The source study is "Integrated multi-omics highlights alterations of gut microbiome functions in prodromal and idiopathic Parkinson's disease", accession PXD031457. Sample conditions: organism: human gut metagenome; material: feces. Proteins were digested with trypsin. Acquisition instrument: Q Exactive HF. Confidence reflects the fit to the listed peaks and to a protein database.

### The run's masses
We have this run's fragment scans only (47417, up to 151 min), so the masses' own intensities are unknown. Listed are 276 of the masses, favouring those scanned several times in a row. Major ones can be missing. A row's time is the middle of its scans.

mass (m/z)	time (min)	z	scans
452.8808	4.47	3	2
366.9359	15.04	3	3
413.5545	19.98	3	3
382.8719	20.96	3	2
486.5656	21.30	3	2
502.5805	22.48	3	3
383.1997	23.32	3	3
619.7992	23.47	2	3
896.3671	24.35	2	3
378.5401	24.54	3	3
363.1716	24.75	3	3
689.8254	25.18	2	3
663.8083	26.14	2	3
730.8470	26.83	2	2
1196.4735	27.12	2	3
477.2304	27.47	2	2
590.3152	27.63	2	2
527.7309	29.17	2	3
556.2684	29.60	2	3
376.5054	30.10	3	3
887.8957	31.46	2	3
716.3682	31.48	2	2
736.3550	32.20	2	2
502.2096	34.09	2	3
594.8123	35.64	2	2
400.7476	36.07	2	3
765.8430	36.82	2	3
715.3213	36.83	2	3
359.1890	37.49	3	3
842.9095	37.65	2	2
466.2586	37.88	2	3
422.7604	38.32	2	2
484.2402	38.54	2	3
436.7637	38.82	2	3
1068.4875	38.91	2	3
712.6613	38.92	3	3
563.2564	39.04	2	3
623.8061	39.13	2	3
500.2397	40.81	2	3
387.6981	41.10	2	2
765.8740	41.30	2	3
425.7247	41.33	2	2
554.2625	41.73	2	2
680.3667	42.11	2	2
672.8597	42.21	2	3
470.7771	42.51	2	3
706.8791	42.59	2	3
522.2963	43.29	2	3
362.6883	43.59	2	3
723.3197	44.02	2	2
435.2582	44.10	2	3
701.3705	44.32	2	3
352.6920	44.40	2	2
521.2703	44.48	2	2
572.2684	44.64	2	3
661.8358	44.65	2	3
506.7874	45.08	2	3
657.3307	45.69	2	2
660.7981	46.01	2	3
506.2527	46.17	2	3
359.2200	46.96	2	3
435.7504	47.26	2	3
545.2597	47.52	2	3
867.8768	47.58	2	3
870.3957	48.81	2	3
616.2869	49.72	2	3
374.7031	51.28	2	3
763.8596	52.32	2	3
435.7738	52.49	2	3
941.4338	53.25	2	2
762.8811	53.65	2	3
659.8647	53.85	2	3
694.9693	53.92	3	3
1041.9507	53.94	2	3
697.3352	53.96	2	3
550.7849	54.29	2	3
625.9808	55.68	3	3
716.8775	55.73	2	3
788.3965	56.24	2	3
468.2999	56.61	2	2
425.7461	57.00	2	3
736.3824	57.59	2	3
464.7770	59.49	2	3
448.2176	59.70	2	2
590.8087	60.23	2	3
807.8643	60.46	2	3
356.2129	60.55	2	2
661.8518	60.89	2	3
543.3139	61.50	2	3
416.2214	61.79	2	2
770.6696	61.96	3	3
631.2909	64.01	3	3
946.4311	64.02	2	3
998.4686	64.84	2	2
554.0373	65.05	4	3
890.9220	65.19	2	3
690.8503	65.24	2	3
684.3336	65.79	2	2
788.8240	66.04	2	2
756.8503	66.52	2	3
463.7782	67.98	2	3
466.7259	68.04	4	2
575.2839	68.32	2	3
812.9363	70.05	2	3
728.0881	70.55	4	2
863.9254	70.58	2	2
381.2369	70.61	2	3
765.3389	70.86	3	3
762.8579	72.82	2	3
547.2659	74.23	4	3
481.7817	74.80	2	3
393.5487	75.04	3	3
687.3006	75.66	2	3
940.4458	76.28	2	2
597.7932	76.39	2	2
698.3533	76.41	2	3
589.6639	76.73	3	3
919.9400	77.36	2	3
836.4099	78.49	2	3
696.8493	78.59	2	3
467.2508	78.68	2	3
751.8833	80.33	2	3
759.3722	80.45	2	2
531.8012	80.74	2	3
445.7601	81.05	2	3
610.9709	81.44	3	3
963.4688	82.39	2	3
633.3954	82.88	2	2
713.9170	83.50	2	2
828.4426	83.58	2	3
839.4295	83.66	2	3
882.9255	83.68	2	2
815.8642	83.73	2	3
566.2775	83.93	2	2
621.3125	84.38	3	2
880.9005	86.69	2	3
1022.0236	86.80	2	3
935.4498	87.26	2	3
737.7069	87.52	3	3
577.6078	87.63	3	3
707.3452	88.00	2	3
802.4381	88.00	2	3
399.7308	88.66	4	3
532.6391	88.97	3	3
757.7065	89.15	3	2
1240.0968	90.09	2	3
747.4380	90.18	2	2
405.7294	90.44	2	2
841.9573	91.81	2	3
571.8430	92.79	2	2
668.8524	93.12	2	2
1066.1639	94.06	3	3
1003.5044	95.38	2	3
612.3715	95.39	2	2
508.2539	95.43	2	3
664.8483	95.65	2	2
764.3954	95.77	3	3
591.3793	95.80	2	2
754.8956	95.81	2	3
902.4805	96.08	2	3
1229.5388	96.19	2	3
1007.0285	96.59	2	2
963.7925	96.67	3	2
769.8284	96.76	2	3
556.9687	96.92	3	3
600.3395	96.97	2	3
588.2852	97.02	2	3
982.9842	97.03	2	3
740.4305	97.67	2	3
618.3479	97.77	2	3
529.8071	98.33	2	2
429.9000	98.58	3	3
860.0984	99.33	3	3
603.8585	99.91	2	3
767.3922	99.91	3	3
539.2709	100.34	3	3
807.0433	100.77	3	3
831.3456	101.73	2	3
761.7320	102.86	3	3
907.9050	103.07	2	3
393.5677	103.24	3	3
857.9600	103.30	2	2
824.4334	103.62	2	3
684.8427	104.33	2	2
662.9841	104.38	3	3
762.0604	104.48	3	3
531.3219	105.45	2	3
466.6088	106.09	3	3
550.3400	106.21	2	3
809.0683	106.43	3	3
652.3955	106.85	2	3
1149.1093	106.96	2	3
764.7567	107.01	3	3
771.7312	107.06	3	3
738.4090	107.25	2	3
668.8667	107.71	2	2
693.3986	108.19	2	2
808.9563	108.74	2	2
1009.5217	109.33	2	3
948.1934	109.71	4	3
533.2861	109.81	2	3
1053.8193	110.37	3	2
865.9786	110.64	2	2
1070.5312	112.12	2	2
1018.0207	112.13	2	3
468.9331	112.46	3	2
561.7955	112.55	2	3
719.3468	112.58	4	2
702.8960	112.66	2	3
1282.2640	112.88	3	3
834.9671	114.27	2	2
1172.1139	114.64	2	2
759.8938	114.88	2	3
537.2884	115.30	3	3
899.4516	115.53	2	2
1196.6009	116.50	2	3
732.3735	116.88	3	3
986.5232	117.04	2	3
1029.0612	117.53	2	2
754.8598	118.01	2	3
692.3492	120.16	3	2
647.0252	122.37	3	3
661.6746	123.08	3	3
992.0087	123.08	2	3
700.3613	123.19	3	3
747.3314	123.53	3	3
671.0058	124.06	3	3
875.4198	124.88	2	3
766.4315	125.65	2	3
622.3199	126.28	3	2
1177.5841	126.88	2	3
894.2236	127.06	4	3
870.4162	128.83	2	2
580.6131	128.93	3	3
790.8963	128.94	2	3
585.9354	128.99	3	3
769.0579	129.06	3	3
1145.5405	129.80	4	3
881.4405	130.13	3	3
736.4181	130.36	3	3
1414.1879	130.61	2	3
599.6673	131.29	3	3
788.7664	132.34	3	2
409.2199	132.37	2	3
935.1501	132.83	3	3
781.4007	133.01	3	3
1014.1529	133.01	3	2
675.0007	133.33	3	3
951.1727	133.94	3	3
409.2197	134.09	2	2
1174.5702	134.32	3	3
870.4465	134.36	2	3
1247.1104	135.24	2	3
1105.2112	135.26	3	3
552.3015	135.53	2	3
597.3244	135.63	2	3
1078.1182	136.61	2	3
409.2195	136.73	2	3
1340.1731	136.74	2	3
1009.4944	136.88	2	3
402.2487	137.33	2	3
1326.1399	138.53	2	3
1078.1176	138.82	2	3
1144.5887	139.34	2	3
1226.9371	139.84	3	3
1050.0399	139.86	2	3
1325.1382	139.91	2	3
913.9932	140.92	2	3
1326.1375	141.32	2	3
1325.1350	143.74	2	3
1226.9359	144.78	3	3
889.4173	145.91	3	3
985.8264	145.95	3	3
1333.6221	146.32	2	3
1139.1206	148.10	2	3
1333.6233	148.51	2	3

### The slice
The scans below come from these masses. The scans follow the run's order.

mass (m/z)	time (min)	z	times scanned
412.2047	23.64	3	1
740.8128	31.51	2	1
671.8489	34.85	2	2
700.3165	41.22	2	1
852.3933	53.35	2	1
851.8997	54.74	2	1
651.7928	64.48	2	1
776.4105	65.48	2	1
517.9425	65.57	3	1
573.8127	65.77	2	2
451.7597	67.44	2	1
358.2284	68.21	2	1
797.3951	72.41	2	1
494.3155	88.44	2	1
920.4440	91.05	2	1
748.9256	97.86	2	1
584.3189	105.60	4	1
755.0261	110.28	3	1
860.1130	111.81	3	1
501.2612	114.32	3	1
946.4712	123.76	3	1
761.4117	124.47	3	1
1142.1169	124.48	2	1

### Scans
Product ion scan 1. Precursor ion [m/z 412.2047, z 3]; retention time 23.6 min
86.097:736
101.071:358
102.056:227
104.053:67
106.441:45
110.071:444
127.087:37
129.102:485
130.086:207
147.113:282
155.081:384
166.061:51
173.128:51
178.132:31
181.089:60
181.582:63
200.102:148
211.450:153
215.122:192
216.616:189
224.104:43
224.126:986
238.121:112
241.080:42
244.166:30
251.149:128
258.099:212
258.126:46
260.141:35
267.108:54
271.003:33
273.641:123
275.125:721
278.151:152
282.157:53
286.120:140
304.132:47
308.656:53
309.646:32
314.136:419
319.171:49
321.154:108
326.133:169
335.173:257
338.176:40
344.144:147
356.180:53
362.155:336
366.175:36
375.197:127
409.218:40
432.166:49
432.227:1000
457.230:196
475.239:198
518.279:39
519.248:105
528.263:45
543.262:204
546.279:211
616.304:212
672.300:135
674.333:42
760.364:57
Interpreted peaks: imm L/I = 86.097, imm Q = 101.071, imm E = 102.056, imm M = 104.053, imm H = 110.071, int. PG-CO = 127.087, y1-H2O = 129.102, y1-NH3 = 130.086, y1 = 147.113, int. PG = 155.081, b3^2+ = 181.582, int. AQ = 200.102, y4^2+ = 216.616, b4^2+ = 238.121, y2-H2O = 260.141, b5^2+ = 273.641, b2 = 275.125, y2 = 278.151, int. PGM = 286.120, y3 = 335.173, b3-H2O = 344.144, b3 = 362.155, int. HSIA = 409.218, y4 = 432.227, b4-H2O = 457.230, b4 = 475.239, a5 = 518.279, b5-H2O = 528.263, y5-H2O = 543.262, b5 = 546.279, y6-NH3 = 672.300, b6 = 674.333, y7 = 760.364
First choice: HHSIAQEPGMK, probability 0.99

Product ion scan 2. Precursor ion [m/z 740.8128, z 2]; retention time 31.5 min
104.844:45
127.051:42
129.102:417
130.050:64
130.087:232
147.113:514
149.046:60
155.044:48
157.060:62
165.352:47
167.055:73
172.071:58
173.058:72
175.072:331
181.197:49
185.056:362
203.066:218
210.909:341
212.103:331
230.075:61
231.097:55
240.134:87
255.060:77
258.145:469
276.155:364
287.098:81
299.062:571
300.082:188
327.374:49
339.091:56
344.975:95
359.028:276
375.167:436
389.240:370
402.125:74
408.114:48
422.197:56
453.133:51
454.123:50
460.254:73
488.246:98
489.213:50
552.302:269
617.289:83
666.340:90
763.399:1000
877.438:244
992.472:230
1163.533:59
Interpreted peaks: y1-H2O = 129.102, y1-NH3 = 130.087, y1 = 147.113, int. GN = 172.071, int. DG = 173.058, a2 = 175.072, b2-H2O = 185.056, b2 = 203.066, int. NP = 212.103, y2-H2O = 258.145, y2 = 276.155, int. DGN = 287.098, b3-H2O = 300.082, int. PNY = 375.167, y3 = 389.240, int. DGND = 402.125, int. NPNY = 489.213, y4 = 552.302, int. PNYIE = 617.289, y5 = 666.340, y6 = 763.399, y7 = 877.438, y8 = 992.472, y10 = 1163.533
First choice: DSDGNDNPNYIEK, probability 0.99

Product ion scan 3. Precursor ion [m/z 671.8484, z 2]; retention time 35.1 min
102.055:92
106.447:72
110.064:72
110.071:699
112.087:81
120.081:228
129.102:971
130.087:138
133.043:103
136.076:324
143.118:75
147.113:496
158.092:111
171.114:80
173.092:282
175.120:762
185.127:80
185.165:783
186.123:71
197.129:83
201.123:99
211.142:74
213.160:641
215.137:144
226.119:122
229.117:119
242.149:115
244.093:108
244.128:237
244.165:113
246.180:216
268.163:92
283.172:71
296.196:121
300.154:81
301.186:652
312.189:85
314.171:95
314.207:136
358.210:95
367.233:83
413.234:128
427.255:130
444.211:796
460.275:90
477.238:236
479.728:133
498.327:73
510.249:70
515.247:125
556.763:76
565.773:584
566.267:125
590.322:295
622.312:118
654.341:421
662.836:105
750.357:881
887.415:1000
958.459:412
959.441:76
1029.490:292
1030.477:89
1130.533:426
Interpreted peaks: imm H = 110.071, imm R-NH3 = 112.087, imm C(cam) = 133.043, y1-NH3 = 158.092, int. TA = 173.092, y1 = 175.120, a2 = 185.165, int. LT-H2O = 197.129, int. IS = 201.123, b2 = 213.160, int. LT = 215.137, int. TAA-H2O = 226.119, int. TAA = 244.128, b3-H2O = 296.196, b3 = 314.207, b4-H2O = 367.233, y7^2+ = 444.211, y4 = 477.238, y8^2+ = 479.728, y9^2+ = 515.247, y10-H2O^2+ = 556.763, y10^2+ = 565.773, y5 = 590.322, y11^2+ = 622.312, p-H2O^2+ = 662.836, y6 = 750.357, y7 = 887.415, y8 = 958.459, y9 = 1029.490, y10 = 1130.533
First choice: VLTAAHC(cam)ISNTR, probability 0.99

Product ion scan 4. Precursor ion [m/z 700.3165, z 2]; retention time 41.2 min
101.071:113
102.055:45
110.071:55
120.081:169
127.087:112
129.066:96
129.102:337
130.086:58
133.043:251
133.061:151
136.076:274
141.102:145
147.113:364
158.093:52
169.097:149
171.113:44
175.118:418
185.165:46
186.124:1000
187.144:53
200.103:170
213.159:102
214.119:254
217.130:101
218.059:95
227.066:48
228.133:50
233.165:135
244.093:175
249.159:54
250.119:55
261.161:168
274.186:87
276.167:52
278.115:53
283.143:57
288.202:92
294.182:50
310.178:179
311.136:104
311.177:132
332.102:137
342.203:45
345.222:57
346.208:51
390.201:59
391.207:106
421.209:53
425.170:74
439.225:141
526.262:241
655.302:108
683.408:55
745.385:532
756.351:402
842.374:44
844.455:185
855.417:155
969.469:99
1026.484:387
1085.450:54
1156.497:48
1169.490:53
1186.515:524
Interpreted peaks: none
First choice: unknown

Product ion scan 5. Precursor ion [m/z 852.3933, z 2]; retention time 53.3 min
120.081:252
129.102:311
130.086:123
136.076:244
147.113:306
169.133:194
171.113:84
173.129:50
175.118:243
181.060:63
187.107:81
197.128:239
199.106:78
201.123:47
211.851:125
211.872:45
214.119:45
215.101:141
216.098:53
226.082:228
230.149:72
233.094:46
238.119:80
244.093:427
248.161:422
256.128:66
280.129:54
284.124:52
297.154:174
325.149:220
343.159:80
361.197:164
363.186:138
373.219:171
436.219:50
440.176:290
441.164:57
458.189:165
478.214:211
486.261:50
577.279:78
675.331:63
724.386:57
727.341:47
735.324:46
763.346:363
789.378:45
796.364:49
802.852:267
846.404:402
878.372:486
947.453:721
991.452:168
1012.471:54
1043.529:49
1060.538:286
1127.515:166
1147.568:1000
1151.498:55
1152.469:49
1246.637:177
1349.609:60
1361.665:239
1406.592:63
Interpreted peaks: y1-H2O = 129.102, y1-NH3 = 130.086, y1 = 147.113, a2 = 169.133, b2 = 197.128, y2-H2O = 230.149, int. PTG-H2O = 238.119, y2 = 248.161, int. PTG = 256.128, y3 = 363.186, y4 = 478.214, y5 = 577.279, y7 = 763.346, y15^2+ = 802.852, y8 = 878.372, y9 = 991.452, b11 = 1127.515, y10 = 1151.498, y12 = 1349.609, y13 = 1406.592
First choice: VPTGPTC(cam)LN(deam)GEVDDTK, probability 0.99

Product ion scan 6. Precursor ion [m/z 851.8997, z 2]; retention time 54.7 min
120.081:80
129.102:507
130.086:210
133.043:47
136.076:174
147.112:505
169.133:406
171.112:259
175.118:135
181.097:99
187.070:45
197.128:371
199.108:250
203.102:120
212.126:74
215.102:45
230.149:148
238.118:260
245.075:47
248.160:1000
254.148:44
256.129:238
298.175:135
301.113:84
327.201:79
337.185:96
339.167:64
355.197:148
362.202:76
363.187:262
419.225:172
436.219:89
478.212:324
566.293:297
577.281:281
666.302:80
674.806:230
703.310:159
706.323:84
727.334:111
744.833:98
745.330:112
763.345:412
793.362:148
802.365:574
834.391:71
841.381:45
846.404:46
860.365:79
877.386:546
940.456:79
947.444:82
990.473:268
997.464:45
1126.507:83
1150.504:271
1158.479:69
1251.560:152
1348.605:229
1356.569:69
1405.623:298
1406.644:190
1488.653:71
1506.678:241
Against scan 5, the neutral mass is about 0.99 Da lighter. Recurring here: that scan's b2, y1, y2, y3, y4, y5 and y7. Shifted by that mass: that scan's b11 to 1126.507, y8 to 877.386, y9 to 990.473, y10 to 1150.504, y12 to 1348.605.
Interpreted peaks: y1-H2O = 129.102, y1-NH3 = 130.086, imm C(cam) = 133.043, y1 = 147.112, a2 = 169.133, int. PT-CO = 171.112, int. PT-H2O = 181.097, int. GE = 187.070, b2 = 197.128, int. PT = 199.108, int. VD = 215.102, y2-H2O = 230.149, int. PTG-H2O = 238.118, y2 = 248.160, int. PTG = 256.129, b3 = 298.175, int. NGE = 301.113, a4 = 327.201, b4-H2O = 337.185, b4 = 355.197, y3 = 363.187, y4 = 478.212, y5 = 577.281, y12^2+ = 674.806, y13^2+ = 703.310, y6 = 706.323, y14-H2O^2+ = 744.833, y7-H2O = 745.330, y7 = 763.345, y15-H2O^2+ = 793.362, y15^2+ = 802.365, y8-NH3 = 860.365, y8 = 877.386, b9 = 940.456, y9 = 990.473, b10 = 997.464, b11 = 1126.507, y10 = 1150.504, y11 = 1251.560, y12 = 1348.605, y13 = 1405.623, y14-H2O = 1488.653, y14 = 1506.678
First choice: VPTGPTC(cam)LNGEVDDTK, probability 0.99

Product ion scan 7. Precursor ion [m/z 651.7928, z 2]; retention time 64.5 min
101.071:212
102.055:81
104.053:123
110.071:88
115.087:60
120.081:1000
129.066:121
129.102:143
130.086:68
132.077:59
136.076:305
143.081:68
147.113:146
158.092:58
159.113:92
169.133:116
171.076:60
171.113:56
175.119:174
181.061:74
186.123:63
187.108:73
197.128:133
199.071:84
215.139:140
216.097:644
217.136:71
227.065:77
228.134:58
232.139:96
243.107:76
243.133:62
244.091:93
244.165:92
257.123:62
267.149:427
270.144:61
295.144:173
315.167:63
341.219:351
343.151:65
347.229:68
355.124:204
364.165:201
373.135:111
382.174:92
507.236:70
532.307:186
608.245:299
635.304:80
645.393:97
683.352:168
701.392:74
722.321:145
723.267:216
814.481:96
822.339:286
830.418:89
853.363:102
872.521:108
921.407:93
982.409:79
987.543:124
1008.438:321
Interpreted peaks: imm E = 102.055, imm F = 120.081, y1-NH3 = 158.092, y1 = 175.119, y2 = 232.139, a2 = 267.149, b2 = 295.144, b3-H2O = 364.165, b3 = 382.174, y5 = 608.245, y6 = 723.267, y7 = 822.339, y8 = 921.407, y9 = 1008.438
First choice: FFSVVDSC(cam)EGR, probability 0.99

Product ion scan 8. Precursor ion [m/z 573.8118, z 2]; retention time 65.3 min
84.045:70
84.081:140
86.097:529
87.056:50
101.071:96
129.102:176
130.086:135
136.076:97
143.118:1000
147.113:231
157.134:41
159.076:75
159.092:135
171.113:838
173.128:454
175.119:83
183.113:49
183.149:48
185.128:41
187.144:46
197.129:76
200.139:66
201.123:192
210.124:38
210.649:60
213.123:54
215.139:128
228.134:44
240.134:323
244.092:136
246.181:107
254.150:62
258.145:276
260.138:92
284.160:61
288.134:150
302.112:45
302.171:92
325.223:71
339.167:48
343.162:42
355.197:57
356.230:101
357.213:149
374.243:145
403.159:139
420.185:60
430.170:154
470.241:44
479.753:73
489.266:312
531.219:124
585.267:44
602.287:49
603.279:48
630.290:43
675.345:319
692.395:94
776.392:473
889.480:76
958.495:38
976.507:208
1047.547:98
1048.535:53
Interpreted peaks: imm Q-NH3 = 84.045, imm K-NH3 = 84.081, imm L/I = 86.097, imm Q = 101.071, y1-H2O = 129.102, y1-NH3 = 130.086, a2 = 143.118, y1 = 147.113, int. AS = 159.076, imm W = 159.092, b2 = 171.113, int. SL-CO = 173.128, int. SL-H2O = 183.113, int. LT-CO = 187.144, int. LT-H2O = 197.129, int. QV-CO = 200.139, int. SL = 201.123, int. LT = 215.139, int. QV = 228.134, b3-H2O = 240.134, int. DQ = 244.092, y2 = 246.181, b3 = 258.145, int. TW-CO = 260.138, int. SLT-H2O = 284.160, int. TW = 288.134, int. WD = 302.112, int. SLT = 302.171, int. DQV = 343.162, y3-H2O = 356.230, y3-NH3 = 357.213, y3 = 374.243, int. TWD = 403.159, int. WDQ = 430.170, y8-H2O^2+ = 479.753, y4 = 489.266, int. TWDQ = 531.219, y5 = 675.345, y6 = 776.392, y7 = 889.480, y8-H2O = 958.495, y8 = 976.507, y9 = 1047.547
First choice: VASLTWDQVK, probability 0.99

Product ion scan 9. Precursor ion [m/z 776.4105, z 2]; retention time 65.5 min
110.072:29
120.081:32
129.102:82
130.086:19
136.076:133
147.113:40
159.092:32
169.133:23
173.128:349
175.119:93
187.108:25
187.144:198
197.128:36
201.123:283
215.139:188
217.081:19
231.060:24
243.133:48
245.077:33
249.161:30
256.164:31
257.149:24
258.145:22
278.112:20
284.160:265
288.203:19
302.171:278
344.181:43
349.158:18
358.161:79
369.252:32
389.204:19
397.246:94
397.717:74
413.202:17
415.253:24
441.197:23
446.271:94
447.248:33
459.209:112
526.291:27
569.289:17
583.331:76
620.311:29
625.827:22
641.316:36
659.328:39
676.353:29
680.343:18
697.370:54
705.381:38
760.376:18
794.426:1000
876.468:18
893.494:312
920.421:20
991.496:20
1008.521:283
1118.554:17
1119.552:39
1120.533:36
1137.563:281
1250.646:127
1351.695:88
Interpreted peaks: imm H = 110.072, int. VP-CO = 169.133, a2 = 173.128, y1 = 175.119, int. LT-CO = 187.144, int. VP = 197.128, b2 = 201.123, int. LT = 215.139, int. ED-CO = 217.081, int. LE = 243.133, int. ED = 245.077, b3-H2O = 284.160, y2 = 288.203, b3 = 302.171, int. TLE = 344.181, int. LED = 358.161, y7-NH3^2+ = 389.204, b4-H2O = 397.246, y7^2+ = 397.717, b4 = 415.253, int. EDVP = 441.197, y4 = 446.271, y8^2+ = 447.248, int. TLED = 459.209, b5-H2O = 526.291, y10^2+ = 569.289, y5 = 583.331, int. PNHGTI = 620.311, y11^2+ = 625.827, b6-H2O = 641.316, b6 = 659.328, y12^2+ = 676.353, y6-NH3 = 680.343, y6 = 697.370, y7 = 794.426, y8-NH3 = 876.468, y8 = 893.494, y9-NH3 = 991.496, y9 = 1008.521, y10-H2O = 1119.552, y10-NH3 = 1120.533, y10 = 1137.563, y11 = 1250.646, y12 = 1351.695
First choice: SLTLEDVPNHGTIR, probability 0.99

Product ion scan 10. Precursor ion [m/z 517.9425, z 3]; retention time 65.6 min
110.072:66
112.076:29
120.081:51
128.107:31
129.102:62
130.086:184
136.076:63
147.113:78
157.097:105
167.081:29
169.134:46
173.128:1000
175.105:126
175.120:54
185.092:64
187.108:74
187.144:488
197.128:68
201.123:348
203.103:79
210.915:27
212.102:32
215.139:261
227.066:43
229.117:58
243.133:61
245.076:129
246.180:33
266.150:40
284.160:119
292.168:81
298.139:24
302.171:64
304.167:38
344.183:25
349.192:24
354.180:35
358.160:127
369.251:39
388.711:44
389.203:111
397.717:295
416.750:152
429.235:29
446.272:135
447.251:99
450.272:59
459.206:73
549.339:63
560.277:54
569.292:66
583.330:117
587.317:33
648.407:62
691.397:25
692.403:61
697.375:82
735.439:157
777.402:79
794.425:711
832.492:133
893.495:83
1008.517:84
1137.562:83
The same neutral mass as scan 9, in a different charge state and at about the same time. Recurring here: that scan's y5, y6, y7, y7^2+, y8, y8^2+, y9 and y10.
Interpreted peaks: imm H = 110.072, int. VP-CO = 169.134, a2 = 173.128, y1 = 175.120, int. LT-CO = 187.144, int. VP = 197.128, b2 = 201.123, int. PN = 212.102, int. LT = 215.139, int. ED-H2O = 227.066, int. LE = 243.133, int. ED = 245.076, b3-H2O = 284.160, y5^2+ = 292.168, b3 = 302.171, int. TLE = 344.183, y6^2+ = 349.192, int. LED = 358.160, y7-H2O^2+ = 388.711, y7-NH3^2+ = 389.203, y7^2+ = 397.717, y4 = 446.272, y8^2+ = 447.251, int. TLED = 459.206, y10-H2O^2+ = 560.277, y5 = 583.330, y6 = 697.375, y7-NH3 = 777.402, y7 = 794.425, y8 = 893.495, y9 = 1008.517, y10 = 1137.562
First choice: SLTLEDVPNHGTIR, probability 0.99
Probably co-isolated: TTPSVVGFVK [z=2] - y1 = 147.113, b2 = 203.103, y2 = 246.180, y4 = 450.272, y5 = 549.339, y6 = 648.407, y7 = 735.439, y8 = 832.492

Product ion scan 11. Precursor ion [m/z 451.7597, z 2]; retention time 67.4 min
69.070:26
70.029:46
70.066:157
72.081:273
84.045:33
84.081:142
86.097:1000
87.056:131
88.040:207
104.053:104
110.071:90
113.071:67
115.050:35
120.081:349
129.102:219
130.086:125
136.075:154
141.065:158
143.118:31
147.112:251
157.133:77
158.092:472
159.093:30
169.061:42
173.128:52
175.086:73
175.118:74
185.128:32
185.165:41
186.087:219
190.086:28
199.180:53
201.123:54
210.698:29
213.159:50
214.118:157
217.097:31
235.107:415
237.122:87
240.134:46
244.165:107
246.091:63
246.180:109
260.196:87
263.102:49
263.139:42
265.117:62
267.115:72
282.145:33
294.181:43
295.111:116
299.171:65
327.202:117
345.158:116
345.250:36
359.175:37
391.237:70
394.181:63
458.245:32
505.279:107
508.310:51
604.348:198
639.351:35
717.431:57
Interpreted peaks: imm V = 72.081, imm K-NH3 = 84.081, imm L/I = 86.097, a1 = 87.056, imm M = 104.053, y1-H2O = 129.102, y1-NH3 = 130.086, y1 = 147.112, int. AI-CO = 157.133, a2 = 158.092, b2-NH3 = 169.061, int. AI = 185.128, int. IV-CO = 185.165, b2 = 186.087, int. IV = 213.159, int. VN = 214.118, int. NM = 246.091, y2 = 260.196, b3-NH3 = 282.145, b3 = 299.171, int. IVN = 327.202, int. VNM = 345.158, int. NML = 359.175, y3 = 391.237, int. IVNM = 458.245, y4 = 505.279, y5 = 604.348, y6 = 717.431
First choice: NAIVNMLK, probability 0.99

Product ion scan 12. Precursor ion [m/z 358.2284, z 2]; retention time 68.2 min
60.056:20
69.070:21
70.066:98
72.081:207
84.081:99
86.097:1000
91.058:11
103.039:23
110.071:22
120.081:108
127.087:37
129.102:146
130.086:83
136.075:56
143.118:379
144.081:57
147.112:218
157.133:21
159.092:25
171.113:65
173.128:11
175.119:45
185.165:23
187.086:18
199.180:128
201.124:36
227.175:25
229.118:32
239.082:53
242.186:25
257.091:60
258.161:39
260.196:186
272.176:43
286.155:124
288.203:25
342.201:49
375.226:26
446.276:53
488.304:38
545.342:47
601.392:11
Interpreted peaks: none
First choice: no peptide assigned

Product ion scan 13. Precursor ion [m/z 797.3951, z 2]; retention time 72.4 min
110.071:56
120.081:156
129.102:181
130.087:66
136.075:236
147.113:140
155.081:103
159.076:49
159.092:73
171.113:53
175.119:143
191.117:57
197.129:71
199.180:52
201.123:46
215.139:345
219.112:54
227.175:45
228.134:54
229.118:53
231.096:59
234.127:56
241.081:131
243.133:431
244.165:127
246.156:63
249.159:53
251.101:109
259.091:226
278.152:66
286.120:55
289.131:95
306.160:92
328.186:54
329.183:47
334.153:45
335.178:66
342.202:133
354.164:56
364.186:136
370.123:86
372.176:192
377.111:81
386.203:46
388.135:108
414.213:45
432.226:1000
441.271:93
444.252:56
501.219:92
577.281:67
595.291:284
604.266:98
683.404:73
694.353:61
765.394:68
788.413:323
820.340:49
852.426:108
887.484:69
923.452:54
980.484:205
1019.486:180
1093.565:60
Interpreted peaks: y1-H2O = 129.102, y1-NH3 = 130.087, imm Y = 136.075, y1 = 147.113, int. PG = 155.081, int. AS = 159.076, int. LG = 171.113, a2 = 215.139, int. EE-CO = 231.096, int. EE-H2O = 241.081, b2 = 243.133, int. EE = 259.091, y2 = 278.152, int. PGM = 286.120, int. LGAS = 329.183, y3 = 335.178, b3-H2O = 354.164, int. EEE-H2O = 370.123, b3 = 372.176, int. EEE = 388.135, y4-H2O = 414.213, y4 = 432.226, b4 = 501.219, y5 = 595.291, y6 = 694.353, y7 = 765.394, y8 = 852.426, y10 = 980.484, y11 = 1093.565
First choice: IEEELGASAVYPGMK, probability 0.99

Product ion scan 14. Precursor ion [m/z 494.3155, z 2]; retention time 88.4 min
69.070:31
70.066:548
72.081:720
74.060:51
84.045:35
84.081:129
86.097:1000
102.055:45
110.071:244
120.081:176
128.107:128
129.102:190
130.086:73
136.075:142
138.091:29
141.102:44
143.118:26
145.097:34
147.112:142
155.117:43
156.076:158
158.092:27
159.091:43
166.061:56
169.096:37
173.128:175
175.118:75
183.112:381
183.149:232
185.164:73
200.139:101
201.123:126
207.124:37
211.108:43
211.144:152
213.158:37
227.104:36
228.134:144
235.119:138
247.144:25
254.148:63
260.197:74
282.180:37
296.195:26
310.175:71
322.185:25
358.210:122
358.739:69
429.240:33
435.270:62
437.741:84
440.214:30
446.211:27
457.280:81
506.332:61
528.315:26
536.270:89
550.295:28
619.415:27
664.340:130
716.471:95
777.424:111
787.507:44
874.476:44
Interpreted peaks: imm P = 70.066, imm V = 72.081, imm T = 74.060, imm K-NH3 = 84.081, imm L/I = 86.097, imm F = 120.081, y1-H2O = 129.102, y1-NH3 = 130.086, int. AP-CO = 141.102, y1 = 147.112, int. AP = 169.096, a2 = 173.128, b2-H2O = 183.112, int. PL-CO = 183.149, int. VL-CO = 185.164, b2 = 201.123, int. PL = 211.144, int. VL = 213.158, int. FV = 247.144, b3-H2O = 254.148, y2 = 260.197, int. APL = 282.180, int. PLF = 358.210, y6^2+ = 358.739, int. PLFV = 457.280, y4 = 506.332, y5 = 619.415, y6 = 716.471, y7 = 787.507
First choice: VTAPLFVLK, probability 0.99

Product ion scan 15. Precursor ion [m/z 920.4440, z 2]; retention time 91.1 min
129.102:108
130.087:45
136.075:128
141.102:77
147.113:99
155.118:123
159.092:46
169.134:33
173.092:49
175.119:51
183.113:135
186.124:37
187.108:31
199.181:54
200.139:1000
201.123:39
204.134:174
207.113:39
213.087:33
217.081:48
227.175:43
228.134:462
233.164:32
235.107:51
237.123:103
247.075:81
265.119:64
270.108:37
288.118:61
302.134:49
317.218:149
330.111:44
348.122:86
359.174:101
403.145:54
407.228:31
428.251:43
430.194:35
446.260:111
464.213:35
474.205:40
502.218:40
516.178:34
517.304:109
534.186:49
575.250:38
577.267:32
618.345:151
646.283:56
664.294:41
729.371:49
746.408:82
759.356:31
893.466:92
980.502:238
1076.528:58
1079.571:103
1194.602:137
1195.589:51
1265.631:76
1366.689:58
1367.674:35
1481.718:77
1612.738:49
Interpreted peaks: y1-H2O = 129.102, y1-NH3 = 130.087, y1 = 147.113, int. TA = 173.092, y2-H2O = 186.124, y2-NH3 = 187.108, a2 = 200.139, y2 = 204.134, int. SF-CO = 207.113, int. DT = 217.081, b2 = 228.134, int. SF = 235.107, int. MD = 247.075, int. DTA-H2O = 270.108, int. DTA = 288.118, int. DVS = 302.134, y3 = 317.218, int. MDT-H2O = 330.111, int. MDT = 348.122, b3 = 359.174, int. DTAD = 403.145, y4-H2O = 428.251, int. QTAE = 430.194, y4 = 446.260, int. SFQT = 464.213, b4 = 474.205, y5 = 517.304, b5 = 575.250, y6 = 618.345, b6 = 646.283, y7-NH3 = 729.371, y7 = 746.408, y8 = 893.466, y9 = 980.502, y10 = 1079.571, y11 = 1194.602, y12 = 1265.631, y13 = 1366.689, y14 = 1481.718, y15 = 1612.738
First choice: NIMDTADVSFQTAELGK, probability 0.99

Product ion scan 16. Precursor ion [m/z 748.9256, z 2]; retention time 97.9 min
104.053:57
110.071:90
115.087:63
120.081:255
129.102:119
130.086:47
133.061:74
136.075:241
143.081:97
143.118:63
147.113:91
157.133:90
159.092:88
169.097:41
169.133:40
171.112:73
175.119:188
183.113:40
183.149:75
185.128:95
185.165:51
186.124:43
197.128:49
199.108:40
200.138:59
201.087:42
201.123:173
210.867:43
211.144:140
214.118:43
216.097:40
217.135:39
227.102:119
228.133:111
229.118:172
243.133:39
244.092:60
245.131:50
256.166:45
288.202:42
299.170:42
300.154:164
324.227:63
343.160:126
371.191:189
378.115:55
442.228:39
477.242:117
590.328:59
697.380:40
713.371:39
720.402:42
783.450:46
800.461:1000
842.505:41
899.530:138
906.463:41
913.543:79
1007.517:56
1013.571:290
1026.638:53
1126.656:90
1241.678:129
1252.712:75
Interpreted peaks: a2 = 115.087, b2 = 143.081, y1 = 175.119, b3 = 256.166, int. AID = 300.154, int. PLI = 324.227, int. DLN = 343.160, b4 = 371.191, int. DLNV = 442.228, y4 = 477.242, y5 = 590.328, b7 = 697.380, y7 = 800.461, y8 = 899.530, y9 = 1013.571, y10 = 1126.656, y11 = 1241.678
First choice: AAIDLNVPLITNSR, probability 0.99

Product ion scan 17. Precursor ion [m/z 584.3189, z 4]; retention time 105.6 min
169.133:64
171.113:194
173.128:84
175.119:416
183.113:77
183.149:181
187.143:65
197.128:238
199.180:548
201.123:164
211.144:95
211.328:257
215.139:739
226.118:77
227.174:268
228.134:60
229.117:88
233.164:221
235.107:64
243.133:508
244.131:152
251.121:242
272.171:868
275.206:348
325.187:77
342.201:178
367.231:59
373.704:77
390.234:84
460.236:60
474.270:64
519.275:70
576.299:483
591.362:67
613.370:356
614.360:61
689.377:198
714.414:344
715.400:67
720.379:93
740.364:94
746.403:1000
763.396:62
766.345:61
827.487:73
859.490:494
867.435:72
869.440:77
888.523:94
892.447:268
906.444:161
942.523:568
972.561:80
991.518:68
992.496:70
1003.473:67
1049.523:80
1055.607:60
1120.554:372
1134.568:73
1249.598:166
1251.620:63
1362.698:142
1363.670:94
Interpreted peaks: a2 = 215.139, int. GLG = 228.134, b2 = 243.133, y2 = 275.206, int. VEI = 342.201, y7^2+ = 373.704, y3 = 390.234, y4 = 519.275, y5 = 576.299, y6 = 689.377, y7 = 746.403, y8 = 859.490, y16^2+ = 869.440, y9 = 972.561, b11 = 1134.568, b13 = 1362.698
First choice: IEAGIIHVGDEVEILGLGEDKK, probability 0.99

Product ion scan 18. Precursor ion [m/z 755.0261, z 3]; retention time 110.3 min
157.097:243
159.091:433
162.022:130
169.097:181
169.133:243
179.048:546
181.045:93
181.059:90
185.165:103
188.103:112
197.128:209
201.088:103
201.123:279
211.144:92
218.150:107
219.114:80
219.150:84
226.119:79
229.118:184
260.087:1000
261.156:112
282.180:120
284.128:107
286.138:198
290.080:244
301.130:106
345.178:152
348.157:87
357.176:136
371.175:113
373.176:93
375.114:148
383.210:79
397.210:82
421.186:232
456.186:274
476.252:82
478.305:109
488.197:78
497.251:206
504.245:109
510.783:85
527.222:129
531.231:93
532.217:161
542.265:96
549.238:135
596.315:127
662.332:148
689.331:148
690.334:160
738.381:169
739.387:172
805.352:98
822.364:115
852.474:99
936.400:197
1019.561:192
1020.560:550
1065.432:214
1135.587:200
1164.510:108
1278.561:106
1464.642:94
Interpreted peaks: b2 = 157.097, imm W = 159.091, y2 = 261.156, b3 = 286.138, int. EAF = 348.157, b4 = 357.176, int. PVW = 383.210, y3 = 421.186, a5 = 476.252, int. PVWN = 497.251, b5 = 504.245, y4-H2O = 531.231, y4-NH3 = 532.217, y4 = 549.238, int. PVWNV = 596.315, y5 = 662.332, y6 = 822.364, y7 = 936.400, y8 = 1065.432, y9 = 1164.510, y10 = 1278.561, y11 = 1464.642
First choice: GVEAFVPVWNVENC(cam)IQC(cam)NK, probability 0.99

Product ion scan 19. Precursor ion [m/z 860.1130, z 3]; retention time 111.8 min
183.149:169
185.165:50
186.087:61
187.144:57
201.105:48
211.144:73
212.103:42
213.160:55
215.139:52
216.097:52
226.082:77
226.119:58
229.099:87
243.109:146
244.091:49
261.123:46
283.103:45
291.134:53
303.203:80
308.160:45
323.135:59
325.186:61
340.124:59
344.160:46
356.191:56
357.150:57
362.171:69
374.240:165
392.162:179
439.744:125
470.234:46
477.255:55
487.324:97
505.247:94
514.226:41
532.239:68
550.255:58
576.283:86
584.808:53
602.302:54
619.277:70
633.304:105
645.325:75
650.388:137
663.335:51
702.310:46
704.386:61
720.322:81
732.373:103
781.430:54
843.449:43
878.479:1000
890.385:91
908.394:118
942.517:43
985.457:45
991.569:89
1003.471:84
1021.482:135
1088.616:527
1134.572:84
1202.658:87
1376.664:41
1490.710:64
Interpreted peaks: int. PL-CO = 183.149, int. GQ = 186.087, int. TI-CO = 187.144, int. PM-CO = 201.105, int. PL = 211.144, int. NP = 212.103, int. TI = 215.139, int. PM = 229.099, int. QN = 243.109, int. PY = 261.123, y3 = 303.203, int. NPL = 325.186, int. PYT-H2O = 344.160, int. LGGQ = 356.191, int. GGQN = 357.150, int. PYT = 362.171, y4 = 374.240, int. PMY = 392.162, y8^2+ = 439.744, y5 = 487.324, int. LPMY = 505.247, int. PYTST = 550.255, int. PMYIA = 576.283, int. PLPMY = 602.302, b5 = 619.277, int. PMYIAG = 633.304, y6 = 650.388, int. PYTSTI = 663.335, b6-H2O = 702.310, b6 = 720.322, y7 = 781.430, y8 = 878.479, b8-H2O = 890.385, b8 = 908.394, y9 = 991.569, b9-H2O = 1003.471, b9 = 1021.482, y10 = 1088.616, b10 = 1134.572, y11 = 1202.658, b13 = 1376.664, b14 = 1490.710
First choice: DDKPYTSTILGGQNPLPMYIAGVK, probability 0.99

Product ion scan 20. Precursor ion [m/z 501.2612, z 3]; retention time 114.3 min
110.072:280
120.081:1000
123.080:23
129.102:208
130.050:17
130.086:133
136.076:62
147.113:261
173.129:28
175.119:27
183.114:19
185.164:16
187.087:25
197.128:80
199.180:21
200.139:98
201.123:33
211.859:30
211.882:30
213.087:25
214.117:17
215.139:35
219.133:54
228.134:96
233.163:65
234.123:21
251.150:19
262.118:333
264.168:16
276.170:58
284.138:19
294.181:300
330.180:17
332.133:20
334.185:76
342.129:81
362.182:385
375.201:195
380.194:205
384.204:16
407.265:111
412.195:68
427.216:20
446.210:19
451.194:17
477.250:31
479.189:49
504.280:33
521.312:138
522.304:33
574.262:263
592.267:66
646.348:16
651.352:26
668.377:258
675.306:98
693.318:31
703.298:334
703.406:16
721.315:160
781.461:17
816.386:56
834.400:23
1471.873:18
Interpreted peaks: imm H = 110.072, imm F = 120.081, y1-H2O = 129.102, y1-NH3 = 130.086, y1 = 147.113, int. NL-CO = 200.139, int. PD = 213.087, a2 = 215.139, int. NL = 228.134, int. FN-CO = 234.123, int. LH = 251.150, int. FN = 262.118, y2-H2O = 276.170, y2 = 294.181, int. PDE = 342.129, b3-H2O = 362.182, int. IFN = 375.201, b3 = 380.194, y3 = 407.265, b4 = 477.250, int. HPDE = 479.189, y4-NH3 = 504.280, y4 = 521.312, b5-H2O = 574.262, b5 = 592.267, y5-NH3 = 651.352, y5 = 668.377, a6 = 693.318, b6-H2O = 703.298, b6 = 721.315, y6 = 781.461, b7-H2O = 816.386, b7 = 834.400
First choice: ELHPDEIFNLFK, probability 0.99

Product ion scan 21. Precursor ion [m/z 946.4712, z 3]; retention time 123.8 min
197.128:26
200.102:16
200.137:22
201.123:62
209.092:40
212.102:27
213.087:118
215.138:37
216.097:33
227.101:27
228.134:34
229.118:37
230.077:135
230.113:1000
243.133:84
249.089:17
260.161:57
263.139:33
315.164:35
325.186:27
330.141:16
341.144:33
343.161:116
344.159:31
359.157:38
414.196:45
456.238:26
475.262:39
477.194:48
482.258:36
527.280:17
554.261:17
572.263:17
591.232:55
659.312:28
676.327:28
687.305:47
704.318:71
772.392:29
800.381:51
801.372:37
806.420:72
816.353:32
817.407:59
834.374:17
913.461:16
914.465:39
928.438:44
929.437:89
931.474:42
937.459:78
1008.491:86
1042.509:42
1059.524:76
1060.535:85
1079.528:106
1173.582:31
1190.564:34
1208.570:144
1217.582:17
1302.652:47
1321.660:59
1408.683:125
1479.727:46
Interpreted peaks: int. AAS-H2O = 212.102, int. AAS = 230.113, int. DLN = 343.161, int. DLNA = 414.196, y5 = 475.262, y8 = 806.420, y9 = 937.459, y10 = 1008.491, b9-H2O = 1042.509, y11 = 1079.528, b10 = 1173.582, y12-H2O = 1190.564, y12 = 1208.570, b23^2+ = 1217.582, y13 = 1321.660, y14 = 1408.683, y15 = 1479.727
First choice: KIAEM(ox)KMPDLNAASLEAAMSMIAGTAR, probability 0.50; alternatively KIAEMKM(ox)PDLNAASLEAAMSMIAGTAR, probability 0.40

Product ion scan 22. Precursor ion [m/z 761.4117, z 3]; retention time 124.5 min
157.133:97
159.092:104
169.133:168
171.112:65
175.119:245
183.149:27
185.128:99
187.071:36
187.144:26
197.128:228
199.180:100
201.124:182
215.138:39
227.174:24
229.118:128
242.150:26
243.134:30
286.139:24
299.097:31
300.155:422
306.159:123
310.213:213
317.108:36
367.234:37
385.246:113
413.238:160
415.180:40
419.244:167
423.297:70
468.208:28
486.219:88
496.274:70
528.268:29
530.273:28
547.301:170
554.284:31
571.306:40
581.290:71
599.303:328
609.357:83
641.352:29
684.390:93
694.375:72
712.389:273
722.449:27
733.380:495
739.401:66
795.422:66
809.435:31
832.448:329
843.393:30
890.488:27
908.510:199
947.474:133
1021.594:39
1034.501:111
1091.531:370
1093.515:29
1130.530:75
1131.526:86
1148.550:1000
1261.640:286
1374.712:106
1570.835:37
Interpreted peaks: a2 = 157.133, imm W = 159.092, int. PV-CO = 169.133, int. IG = 171.112, y1 = 175.119, b2 = 185.128, int. AD = 187.071, int. PV = 197.128, int. II-CO = 199.180, int. DI-CO = 201.124, int. EI-CO = 215.138, int. II = 227.174, int. DI = 229.118, int. QI = 242.150, int. EI = 243.134, int. DIG = 286.139, b3 = 300.155, y2 = 306.159, int. IPV = 310.213, int. GGSD = 317.108, a4 = 385.246, b4 = 413.238, int. DIGE = 415.180, y3 = 419.244, int. IPVI = 423.297, y4-NH3 = 530.273, y4 = 547.301, a6 = 571.306, b6-H2O = 581.290, b6 = 599.303, a7 = 684.390, b7-H2O = 694.375, b7 = 712.389, y5 = 733.380, b8 = 809.435, y6 = 832.448, b9-H2O = 890.488, b9 = 908.510, y7 = 947.474, b10 = 1021.594, y8 = 1034.501, y9 = 1091.531, y10-H2O = 1130.530, y10-NH3 = 1131.526, y10 = 1148.550, y11 = 1261.640, y12 = 1374.712, y14 = 1570.835
First choice: LADIGEIPVIIGGSDVWQIMR, probability 0.99

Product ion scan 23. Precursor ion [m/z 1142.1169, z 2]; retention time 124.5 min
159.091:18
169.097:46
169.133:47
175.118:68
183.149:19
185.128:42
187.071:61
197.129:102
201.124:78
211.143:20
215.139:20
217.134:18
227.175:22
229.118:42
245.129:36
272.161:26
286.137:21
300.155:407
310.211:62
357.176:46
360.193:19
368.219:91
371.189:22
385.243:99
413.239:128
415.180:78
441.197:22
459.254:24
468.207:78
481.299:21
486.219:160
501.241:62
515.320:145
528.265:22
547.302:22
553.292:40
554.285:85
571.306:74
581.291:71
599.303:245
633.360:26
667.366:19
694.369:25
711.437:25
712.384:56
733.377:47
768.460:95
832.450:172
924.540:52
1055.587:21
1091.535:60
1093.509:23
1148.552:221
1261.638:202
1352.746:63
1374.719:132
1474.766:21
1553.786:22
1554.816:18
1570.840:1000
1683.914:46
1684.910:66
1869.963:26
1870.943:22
Interpreted peaks: imm W = 159.091, int. PV-CO = 169.133, y1 = 175.118, int. IP-CO = 183.149, b2 = 185.128, int. AD = 187.071, int. PV = 197.129, int. DI-CO = 201.124, int. IP = 211.143, int. II = 227.175, int. DI = 229.118, int. IM = 245.129, a3 = 272.161, int. DIG = 286.137, b3 = 300.155, int. IPV = 310.211, int. ADIG = 357.176, a4 = 385.243, b4 = 413.239, int. DIGE = 415.180, y4 = 547.302, a6 = 571.306, b6-H2O = 581.291, b6 = 599.303, b7 = 712.384, y5 = 733.377, y6 = 832.450, y9 = 1091.535, y10 = 1148.552, y11 = 1261.638, y12 = 1374.719, y14 = 1570.840, y15 = 1683.914, y15 isotope = 1684.910
First choice: LADIGEIPVIIGGSDVWQIMR picked at isotope +1, probability 0.99

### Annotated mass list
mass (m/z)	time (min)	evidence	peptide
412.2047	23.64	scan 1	HHSIAQEPGMK
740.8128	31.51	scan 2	DSDGNDNPNYIEK
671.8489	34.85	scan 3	VLTAAHC(cam)ISNTR
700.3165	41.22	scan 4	unassigned
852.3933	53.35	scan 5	VPTGPTC(cam)LN(deam)GEVDDTK
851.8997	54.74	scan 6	VPTGPTC(cam)LNGEVDDTK
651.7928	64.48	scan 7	FFSVVDSC(cam)EGR
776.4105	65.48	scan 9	SLTLEDVPNHGTIR
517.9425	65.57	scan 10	SLTLEDVPNHGTIR
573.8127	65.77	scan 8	VASLTWDQVK
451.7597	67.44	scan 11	NAIVNMLK
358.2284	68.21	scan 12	unassigned
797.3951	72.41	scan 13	IEEELGASAVYPGMK
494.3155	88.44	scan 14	VTAPLFVLK
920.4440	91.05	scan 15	NIMDTADVSFQTAELGK
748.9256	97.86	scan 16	AAIDLNVPLITNSR
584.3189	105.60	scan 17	IEAGIIHVGDEVEILGLGEDKK
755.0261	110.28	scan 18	GVEAFVPVWNVENC(cam)IQC(cam)NK
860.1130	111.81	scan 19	DDKPYTSTILGGQNPLPMYIAGVK
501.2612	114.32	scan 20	ELHPDEIFNLFK
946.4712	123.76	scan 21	KIAEM(ox)KMPDLNAASLEAAMSMIAGTAR (site uncertain)
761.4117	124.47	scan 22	LADIGEIPVIIGGSDVWQIMR
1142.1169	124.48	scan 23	LADIGEIPVIIGGSDVWQIMR picked at isotope +1